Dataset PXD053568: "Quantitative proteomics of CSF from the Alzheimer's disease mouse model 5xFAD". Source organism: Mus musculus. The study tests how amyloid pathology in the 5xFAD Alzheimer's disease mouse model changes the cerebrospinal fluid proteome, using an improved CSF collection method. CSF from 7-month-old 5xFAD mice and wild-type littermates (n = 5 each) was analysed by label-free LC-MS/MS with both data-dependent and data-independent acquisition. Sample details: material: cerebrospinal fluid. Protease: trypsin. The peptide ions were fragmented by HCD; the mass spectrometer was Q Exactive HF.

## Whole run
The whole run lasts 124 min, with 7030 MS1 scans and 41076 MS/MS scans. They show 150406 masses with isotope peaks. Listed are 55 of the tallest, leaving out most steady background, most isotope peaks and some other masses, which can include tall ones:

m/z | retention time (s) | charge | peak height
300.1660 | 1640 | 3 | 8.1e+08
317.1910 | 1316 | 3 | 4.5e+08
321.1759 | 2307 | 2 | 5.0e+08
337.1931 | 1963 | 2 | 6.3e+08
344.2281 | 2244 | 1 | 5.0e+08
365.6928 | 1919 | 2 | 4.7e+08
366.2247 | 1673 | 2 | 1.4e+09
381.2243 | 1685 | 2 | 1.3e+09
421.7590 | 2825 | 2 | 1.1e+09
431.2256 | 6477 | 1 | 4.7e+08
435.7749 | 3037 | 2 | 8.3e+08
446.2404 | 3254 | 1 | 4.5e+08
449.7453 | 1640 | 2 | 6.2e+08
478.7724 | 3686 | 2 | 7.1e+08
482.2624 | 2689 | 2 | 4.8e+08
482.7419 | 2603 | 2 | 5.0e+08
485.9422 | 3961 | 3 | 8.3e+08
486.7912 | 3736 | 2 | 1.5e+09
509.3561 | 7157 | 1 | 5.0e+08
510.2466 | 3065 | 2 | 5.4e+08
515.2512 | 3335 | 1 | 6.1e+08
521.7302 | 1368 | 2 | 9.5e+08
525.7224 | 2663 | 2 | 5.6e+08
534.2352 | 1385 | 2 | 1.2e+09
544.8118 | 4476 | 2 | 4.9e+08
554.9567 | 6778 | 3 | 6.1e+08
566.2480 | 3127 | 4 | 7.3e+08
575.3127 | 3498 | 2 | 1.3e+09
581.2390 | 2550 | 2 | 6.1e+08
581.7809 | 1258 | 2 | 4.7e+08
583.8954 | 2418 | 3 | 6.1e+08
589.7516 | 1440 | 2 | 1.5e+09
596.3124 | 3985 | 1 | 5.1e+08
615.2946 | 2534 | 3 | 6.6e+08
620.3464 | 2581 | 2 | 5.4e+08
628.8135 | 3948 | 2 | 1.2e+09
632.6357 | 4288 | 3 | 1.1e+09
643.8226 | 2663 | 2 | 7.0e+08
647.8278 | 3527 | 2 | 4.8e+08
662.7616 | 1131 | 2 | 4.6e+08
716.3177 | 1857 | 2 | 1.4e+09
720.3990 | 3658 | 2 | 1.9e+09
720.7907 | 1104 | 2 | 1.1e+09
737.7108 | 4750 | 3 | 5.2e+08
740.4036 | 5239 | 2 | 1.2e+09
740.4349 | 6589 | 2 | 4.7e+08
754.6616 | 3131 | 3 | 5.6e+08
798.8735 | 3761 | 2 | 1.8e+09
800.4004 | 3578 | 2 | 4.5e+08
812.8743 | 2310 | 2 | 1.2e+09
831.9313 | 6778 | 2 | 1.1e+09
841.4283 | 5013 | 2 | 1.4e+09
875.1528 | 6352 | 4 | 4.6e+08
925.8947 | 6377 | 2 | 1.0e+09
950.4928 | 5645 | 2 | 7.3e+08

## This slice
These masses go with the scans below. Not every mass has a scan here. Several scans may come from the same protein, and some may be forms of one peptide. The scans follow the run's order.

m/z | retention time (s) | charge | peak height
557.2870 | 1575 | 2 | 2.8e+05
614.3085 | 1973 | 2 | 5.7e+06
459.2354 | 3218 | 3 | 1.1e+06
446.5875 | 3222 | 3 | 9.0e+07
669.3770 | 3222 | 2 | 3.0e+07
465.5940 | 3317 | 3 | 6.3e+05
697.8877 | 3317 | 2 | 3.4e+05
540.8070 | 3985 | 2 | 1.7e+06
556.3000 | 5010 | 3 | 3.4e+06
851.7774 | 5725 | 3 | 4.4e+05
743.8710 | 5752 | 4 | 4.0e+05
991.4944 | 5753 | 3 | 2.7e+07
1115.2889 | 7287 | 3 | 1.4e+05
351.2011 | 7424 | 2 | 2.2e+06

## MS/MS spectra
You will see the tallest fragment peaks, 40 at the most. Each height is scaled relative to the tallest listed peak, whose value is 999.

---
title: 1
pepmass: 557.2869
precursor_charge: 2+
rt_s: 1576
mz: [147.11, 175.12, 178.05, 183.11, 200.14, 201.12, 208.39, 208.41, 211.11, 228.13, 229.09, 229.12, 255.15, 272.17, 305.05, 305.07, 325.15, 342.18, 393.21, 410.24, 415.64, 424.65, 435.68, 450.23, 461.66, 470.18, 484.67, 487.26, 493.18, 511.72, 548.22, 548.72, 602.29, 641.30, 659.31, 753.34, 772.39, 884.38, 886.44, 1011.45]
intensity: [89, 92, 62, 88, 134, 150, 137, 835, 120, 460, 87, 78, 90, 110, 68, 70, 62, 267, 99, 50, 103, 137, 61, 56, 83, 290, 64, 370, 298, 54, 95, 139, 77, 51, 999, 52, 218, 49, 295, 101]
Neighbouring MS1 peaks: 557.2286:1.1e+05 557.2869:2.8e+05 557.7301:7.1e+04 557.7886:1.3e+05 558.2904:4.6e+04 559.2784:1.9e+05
Peak annotations: y1 at 175.12 | a2 at 200.14 | b2-NH3 at 211.11 | b2 at 228.13 | NN internal at 229.09 | y2-NH3 at 255.15 | y2 at 272.17 | b3-NH3 at 325.15 | b3 at 342.18 | y4 at 487.26 | y5 at 602.29 | y6-H2O at 641.30 | y6 at 659.31 | y7 at 772.39 | y8 at 886.44
Proposed sequence: LNNIGDTNPR, probability 0.99

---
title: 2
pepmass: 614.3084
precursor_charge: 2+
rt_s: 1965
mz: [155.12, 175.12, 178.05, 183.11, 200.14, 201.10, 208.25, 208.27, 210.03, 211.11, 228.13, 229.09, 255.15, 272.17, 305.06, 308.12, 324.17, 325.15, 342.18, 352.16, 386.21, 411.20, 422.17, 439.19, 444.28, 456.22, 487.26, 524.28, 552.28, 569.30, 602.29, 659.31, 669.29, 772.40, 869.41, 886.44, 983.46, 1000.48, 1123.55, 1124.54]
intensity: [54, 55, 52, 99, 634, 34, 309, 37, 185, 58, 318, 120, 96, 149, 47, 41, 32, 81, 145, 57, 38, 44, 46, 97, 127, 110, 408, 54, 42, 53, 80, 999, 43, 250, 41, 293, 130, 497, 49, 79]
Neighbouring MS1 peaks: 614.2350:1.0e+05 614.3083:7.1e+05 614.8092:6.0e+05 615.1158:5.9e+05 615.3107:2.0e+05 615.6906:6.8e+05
Against scan 1, this peptide measures about 114.04 Da heavier. The peaks in common include scan 1's y1, y2, y4, y5, y6, y7 and y8. Moved by the same mass: scan 1's b2 to 342.18 (b3 here), b3 to 456.22 (b4 here).
Peak annotations: y1 at 175.12 | a2 at 200.14 | NN-CO internal at 201.10 | b2-NH3 at 211.11 | b2 at 228.13 | NN internal at 229.09 | y2-NH3 at 255.15 | y2 at 272.17 | b3-H2O at 324.17 | b3-NH3 at 325.15 | b3 at 342.18 | y3 at 386.21 | b4-NH3 at 439.19 | b4 at 456.22 | y4 at 487.26 | b5-NH3 at 552.28 | b5 at 569.30 | y5 at 602.29 | y6 at 659.31 | y7 at 772.40 | y8-NH3 at 869.41 | y8 at 886.44 | y9-NH3 at 983.46 | y9 at 1000.48
Proposed sequence: NLNNIGDTNPR, probability 0.99

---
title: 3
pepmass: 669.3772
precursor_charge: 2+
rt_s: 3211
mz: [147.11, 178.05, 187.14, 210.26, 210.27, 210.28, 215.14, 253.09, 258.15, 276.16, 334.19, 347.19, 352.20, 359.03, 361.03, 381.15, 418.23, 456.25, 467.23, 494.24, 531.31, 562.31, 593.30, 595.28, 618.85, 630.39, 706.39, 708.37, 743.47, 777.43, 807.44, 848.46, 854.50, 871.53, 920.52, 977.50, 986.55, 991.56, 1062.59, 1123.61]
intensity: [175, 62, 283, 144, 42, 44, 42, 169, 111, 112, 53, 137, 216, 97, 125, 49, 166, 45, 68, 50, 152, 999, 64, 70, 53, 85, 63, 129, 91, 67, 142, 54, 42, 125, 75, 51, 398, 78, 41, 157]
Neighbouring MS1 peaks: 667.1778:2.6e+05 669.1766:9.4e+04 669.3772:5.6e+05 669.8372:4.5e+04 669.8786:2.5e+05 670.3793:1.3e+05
Peak annotations: y1 at 147.11 | a2 at 187.14 | b2 at 215.14 | HD internal at 253.09 | y2-H2O at 258.15 | y2 at 276.16 | b3-H2O at 334.19 | y3 at 347.19 | b3 at 352.20 | HDQ internal at 381.15 | y4 at 418.23 | DQLV internal at 456.25 | b4 at 467.23 | LHDQ internal at 494.24 | y5 at 531.31 | y10++ at 562.31 | b5 at 595.28 | y11++ at 618.85 | y6 at 630.39 | b6 at 708.37 | y7 at 743.47 | b7 at 807.44 | y8-NH3 at 854.50 | y8 at 871.53 | b8 at 920.52 | y9 at 986.55 | b9 at 991.56 | b10 at 1062.59 | y10 at 1123.61
Proposed sequence: TLHDQLVLAAEK, probability 0.99

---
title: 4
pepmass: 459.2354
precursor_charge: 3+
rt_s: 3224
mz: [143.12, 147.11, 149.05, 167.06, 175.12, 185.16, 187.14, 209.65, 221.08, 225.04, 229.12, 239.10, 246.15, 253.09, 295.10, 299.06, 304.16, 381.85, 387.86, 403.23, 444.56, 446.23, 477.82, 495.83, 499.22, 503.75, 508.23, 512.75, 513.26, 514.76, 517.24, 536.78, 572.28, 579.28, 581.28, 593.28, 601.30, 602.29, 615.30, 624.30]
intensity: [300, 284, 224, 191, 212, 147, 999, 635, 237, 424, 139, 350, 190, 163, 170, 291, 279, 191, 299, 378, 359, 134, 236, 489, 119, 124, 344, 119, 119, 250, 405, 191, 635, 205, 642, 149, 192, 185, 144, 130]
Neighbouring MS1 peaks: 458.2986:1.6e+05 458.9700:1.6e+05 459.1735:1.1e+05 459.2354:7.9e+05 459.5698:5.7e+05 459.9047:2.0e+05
Peak annotations: none
Proposed sequence: unknown

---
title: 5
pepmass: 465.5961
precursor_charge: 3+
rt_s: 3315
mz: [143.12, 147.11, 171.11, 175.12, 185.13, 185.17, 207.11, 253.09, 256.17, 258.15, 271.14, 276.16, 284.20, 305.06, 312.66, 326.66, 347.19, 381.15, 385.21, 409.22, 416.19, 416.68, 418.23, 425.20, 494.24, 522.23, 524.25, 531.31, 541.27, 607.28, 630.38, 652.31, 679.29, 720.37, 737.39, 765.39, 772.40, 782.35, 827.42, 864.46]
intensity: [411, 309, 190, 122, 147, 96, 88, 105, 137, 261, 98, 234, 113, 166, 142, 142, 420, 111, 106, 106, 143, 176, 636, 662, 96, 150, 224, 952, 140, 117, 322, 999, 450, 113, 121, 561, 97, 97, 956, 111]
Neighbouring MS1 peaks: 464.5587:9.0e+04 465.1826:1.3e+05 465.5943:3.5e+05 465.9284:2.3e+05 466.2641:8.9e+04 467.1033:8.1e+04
Peak annotations: y1 at 147.11 | LA internal at 185.13 | HD internal at 253.09 | LAA internal at 256.17 | y2-H2O at 258.15 | y2 at 276.16 | VLA internal at 284.20 | b5++ at 326.66 | y3 at 347.19 | HDQ internal at 381.15 | LAAE internal at 385.21 | b3 at 409.22 | y4 at 418.23 | LHDQ internal at 494.24 | b4 at 524.25 | y5 at 531.31 | y6 at 630.38 | b5 at 652.31 | a6 at 737.39 | b6 at 765.39 | b7 at 864.46
Proposed sequence: (+57.02)-TLHDQLVLAAEK, probability 0.45; TLH(+57.02)DQLVLAAEK, probability 0.30

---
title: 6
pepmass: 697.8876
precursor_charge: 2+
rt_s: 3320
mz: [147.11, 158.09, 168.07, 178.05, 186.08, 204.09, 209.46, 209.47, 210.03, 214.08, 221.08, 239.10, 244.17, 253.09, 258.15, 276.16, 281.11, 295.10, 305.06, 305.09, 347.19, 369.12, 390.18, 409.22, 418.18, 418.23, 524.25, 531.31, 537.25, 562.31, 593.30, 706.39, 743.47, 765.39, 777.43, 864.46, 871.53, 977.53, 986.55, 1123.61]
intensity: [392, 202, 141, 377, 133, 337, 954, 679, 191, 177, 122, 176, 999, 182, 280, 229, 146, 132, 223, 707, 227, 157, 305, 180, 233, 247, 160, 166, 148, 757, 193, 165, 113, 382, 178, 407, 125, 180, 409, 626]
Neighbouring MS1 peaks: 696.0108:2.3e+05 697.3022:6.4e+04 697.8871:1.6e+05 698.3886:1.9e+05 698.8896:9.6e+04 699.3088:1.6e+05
Relative to scan 3, this peptide measures about 57.02 Da heavier. The peaks in common include that scan's y3, y4, y5, y7, y8, y9, y10 and y10++. Moved by the same mass: that scan's b3 to 409.22, b4 to 524.25, b6 to 765.39, b7 to 864.46, b8 to 977.53.
Peak annotations: y1 at 147.11 | a2 at 244.17 | HD internal at 253.09 | y2-H2O at 258.15 | y2 at 276.16 | y3 at 347.19 | b3 at 409.22 | y4 at 418.23 | b4 at 524.25 | y5 at 531.31 | y10++ at 562.31 | y7 at 743.47 | b6 at 765.39 | b7 at 864.46 | y8 at 871.53 | b8 at 977.53 | y9 at 986.55 | y10 at 1123.61
Proposed sequence: (+57.02)-TLHDQLVLAAEK, probability 0.65

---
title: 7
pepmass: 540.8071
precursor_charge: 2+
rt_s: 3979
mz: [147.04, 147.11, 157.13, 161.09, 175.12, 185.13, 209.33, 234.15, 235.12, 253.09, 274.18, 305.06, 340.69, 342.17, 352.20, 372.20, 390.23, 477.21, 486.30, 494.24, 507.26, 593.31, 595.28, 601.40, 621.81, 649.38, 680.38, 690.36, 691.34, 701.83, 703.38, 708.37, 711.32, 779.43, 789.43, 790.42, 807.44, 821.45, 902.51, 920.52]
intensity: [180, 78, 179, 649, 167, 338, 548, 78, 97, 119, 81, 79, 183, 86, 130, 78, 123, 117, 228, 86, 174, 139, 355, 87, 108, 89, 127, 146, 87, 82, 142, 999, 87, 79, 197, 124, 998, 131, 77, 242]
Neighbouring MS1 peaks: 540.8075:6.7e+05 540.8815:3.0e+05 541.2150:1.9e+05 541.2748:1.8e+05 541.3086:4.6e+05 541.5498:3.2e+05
Compared with scan 3, the neutral mass is about 257.14 Da lighter. The peaks in common include scan 3's b3, b5, b6, b7 and b8. Moved by the same mass: scan 3's y4 to 161.09 (y2 here), y5 to 274.18 (y3 here).
Peak annotations: LA-CO internal at 157.13 | y2 at 161.09 | LA internal at 185.13 | HD internal at 253.09 | y3 at 274.18 | b3 at 352.20 | LHDQ internal at 494.24 | b5 at 595.28 | a6 at 680.38 | b6-H2O at 690.36 | b6-NH3 at 691.34 | b6 at 708.37 | b7-H2O at 789.43 | b7-NH3 at 790.42 | b7 at 807.44 | b8-H2O at 902.51 | b8 at 920.52
Proposed sequence: TLHDQLVLAA, probability 0.99

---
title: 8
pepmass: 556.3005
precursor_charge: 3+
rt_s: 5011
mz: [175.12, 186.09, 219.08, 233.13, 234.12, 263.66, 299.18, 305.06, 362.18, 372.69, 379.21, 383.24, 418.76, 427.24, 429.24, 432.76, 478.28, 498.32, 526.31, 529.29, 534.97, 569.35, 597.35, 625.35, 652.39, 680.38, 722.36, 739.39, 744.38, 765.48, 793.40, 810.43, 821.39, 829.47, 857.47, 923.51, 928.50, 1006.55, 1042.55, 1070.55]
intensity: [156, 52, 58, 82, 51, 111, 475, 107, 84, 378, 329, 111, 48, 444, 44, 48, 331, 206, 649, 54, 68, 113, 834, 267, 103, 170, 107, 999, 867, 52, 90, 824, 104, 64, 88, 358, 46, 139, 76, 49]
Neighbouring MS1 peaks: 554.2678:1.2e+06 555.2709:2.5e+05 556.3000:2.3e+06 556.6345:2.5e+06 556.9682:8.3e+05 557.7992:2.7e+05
Peak annotations: y1 at 175.12 | AN internal at 186.09 | AM(+15.99) internal at 219.08 | b5++ at 263.66 | y3-NH3 at 362.18 | b7++ at 372.69 | y3 at 379.21 | b4 at 427.24 | b8++ at 429.24 | y4 at 478.28 | a5 at 498.32 | b5 at 526.31 | precursor-CH4SO+++ at 534.97 | a6 at 569.35 | b6 at 597.35 | y5 at 625.35 | b7-CH4SO at 680.38 | y6-NH3 at 722.36 | y6 at 739.39 | b7 at 744.38 | y7-NH3 at 793.40 | y7 at 810.43 | a8 at 829.47 | b8 at 857.47 | y8 at 923.51 | b9 at 928.50 | y9-CH4SO at 1006.55 | b10 at 1042.55 | y9 at 1070.55
Proposed sequence: RAAQVAM(+15.99)IANFVGFR, probability 0.99

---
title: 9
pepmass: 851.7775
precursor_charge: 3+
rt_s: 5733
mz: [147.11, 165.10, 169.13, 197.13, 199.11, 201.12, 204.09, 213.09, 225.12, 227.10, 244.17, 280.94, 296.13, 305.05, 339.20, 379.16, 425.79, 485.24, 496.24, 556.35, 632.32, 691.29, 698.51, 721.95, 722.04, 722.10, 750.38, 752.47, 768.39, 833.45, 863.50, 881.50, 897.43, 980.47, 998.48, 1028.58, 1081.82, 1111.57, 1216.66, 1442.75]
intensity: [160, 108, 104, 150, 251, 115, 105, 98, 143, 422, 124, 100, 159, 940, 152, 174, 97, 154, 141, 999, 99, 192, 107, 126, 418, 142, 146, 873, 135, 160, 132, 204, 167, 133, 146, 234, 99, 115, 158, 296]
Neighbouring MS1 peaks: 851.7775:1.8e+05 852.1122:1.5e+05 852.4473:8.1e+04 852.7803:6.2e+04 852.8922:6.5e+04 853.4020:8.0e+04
Peak annotations: y1 at 147.11 | PV-CO internal at 169.13 | PV internal at 197.13 | PE-CO internal at 199.11 | y2-NH3 at 201.12 | b2-NH3 at 225.12 | PE internal at 227.10 | PIQ internal at 339.20 | b4 at 485.24 | y5 at 556.35 | PESTFE internal at 691.29 | b7-H2O at 750.38 | y7 at 752.47 | b7 at 768.39 | y8-H2O at 863.50 | y8 at 881.50 | b8 at 897.43 | b9-H2O at 980.47 | b9 at 998.48 | y9 at 1028.58 | b10 at 1111.57 | y11 at 1216.66 | y13 at 1442.75
Proposed sequence: QLENPSVETLPESTFEPVPIQAK, probability 0.99

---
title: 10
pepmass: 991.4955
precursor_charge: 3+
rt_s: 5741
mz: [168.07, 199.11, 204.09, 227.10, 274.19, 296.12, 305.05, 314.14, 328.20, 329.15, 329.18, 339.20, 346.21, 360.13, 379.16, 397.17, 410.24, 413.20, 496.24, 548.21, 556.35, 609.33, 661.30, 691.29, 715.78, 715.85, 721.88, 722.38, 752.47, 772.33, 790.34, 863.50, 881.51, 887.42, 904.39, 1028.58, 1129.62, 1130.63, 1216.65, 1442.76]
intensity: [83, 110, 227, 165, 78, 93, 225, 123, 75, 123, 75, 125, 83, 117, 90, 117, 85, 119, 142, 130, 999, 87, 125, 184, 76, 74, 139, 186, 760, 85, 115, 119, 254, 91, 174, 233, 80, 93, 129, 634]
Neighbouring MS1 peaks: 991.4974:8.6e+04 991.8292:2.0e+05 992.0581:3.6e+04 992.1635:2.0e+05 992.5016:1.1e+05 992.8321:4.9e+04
Compared with scan 9, the neutral mass is about 419.15 Da heavier. Shared peaks include that scan's y5, y7, y8, y9, y11 and y13. Moved by the same mass: that scan's b4 to 904.39 (b8 here).
Peak annotations: PE-CO internal at 199.11 | PE internal at 227.10 | PES-H2O internal at 296.12 | PES internal at 314.14 | y3-H2O at 328.20 | y3-NH3 at 329.18 | PIQ internal at 339.20 | y3 at 346.21 | C(+57.02)AQ internal at 360.13 | PIQA internal at 410.24 | PSVE internal at 413.20 | b5 at 548.21 | y5 at 556.35 | b6 at 661.30 | PESTFE internal at 691.29 | y13++ at 721.88 | y13++ isotope at 722.38 | y7 at 752.47 | b7-H2O at 772.33 | b7 at 790.34 | y8-H2O at 863.50 | y8 at 881.51 | b8 at 904.39 | y9 at 1028.58 | y10 at 1129.62 | y10 isotope at 1130.63 | y11 at 1216.65 | y13 at 1442.76
Proposed sequence: STC(+57.02)AQLENPSVETLPESTFEPVPIQAK, probability 0.90

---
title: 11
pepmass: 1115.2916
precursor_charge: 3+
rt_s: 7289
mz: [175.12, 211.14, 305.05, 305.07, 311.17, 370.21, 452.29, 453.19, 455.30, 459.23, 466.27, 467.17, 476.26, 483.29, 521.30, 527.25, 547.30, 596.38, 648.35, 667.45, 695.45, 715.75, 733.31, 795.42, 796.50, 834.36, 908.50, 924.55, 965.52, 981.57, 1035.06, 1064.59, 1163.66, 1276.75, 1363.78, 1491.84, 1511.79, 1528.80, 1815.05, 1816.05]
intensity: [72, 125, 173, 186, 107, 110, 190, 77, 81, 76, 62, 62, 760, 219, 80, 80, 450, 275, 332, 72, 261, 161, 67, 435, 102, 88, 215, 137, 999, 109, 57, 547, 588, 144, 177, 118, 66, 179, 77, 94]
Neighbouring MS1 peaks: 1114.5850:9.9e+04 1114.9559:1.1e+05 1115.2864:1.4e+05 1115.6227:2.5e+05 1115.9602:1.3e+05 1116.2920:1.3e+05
Peak annotations: y1 at 175.12 | PL internal at 211.14 | b4 at 370.21 | PLLQ internal at 452.29 | a5 at 455.30 | y4-NH3 at 459.23 | b5-NH3 at 466.27 | y4 at 476.26 | b5 at 483.29 | y5 at 547.30 | b6 at 596.38 | y6 at 648.35 | a7 at 667.45 | b7 at 695.45 | y7 at 795.42 | b8 at 796.50 | y8 at 908.50 | b9 at 924.55 | y9 at 965.52 | b10 at 981.57 | y10 at 1064.59 | y11 at 1163.66 | y12 at 1276.75 | y13 at 1363.78 | y14 at 1491.84 | b16-NH3 at 1511.79 | b16 at 1528.80 | y17 at 1815.05 | y17 isotope at 1816.05
Proposed sequence: AIQGLLVTQGGSSSQTPLLQSIVVGLFTAPGFR picked at isotope +1, probability 0.99

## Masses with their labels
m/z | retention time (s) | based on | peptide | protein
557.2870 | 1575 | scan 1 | LNNIGDTNPR | a variant or close relative of Agt
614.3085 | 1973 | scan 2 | NLNNIGDTNPR | a variant or close relative of Agt
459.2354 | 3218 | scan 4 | not assigned | -
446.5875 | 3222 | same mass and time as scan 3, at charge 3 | TLHDQLVLAAEK | Agt
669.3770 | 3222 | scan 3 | TLHDQLVLAAEK | Agt
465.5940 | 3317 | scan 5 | (+57.02)-TLHDQLVLAAEK (only a guess) | Agt, if the peptide is right
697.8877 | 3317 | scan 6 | (+57.02)-TLHDQLVLAAEK (uncertain) | Agt, if the peptide is right
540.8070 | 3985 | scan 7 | TLHDQLVLAA | Agt
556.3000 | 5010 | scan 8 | RAAQVAM(+15.99)IANFVGFR | Agt
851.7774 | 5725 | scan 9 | QLENPSVETLPESTFEPVPIQAK | Agt
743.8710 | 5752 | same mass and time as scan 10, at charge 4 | STC(+57.02)AQLENPSVETLPESTFEPVPIQAK | Agt
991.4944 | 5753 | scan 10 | STC(+57.02)AQLENPSVETLPESTFEPVPIQAK | Agt
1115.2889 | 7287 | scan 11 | AIQGLLVTQGGSSSQTPLLQSIVVGLFTAPGFR picked at isotope +1 | a variant or close relative of Agt
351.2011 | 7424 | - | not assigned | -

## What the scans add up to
- Scans 1, 2, 3, 7, 8, 9, 10 and 11: 8 peptides of Angiotensinogen (Agt, P11859) or of its close relatives. Scans 5 and 6 may belong here too.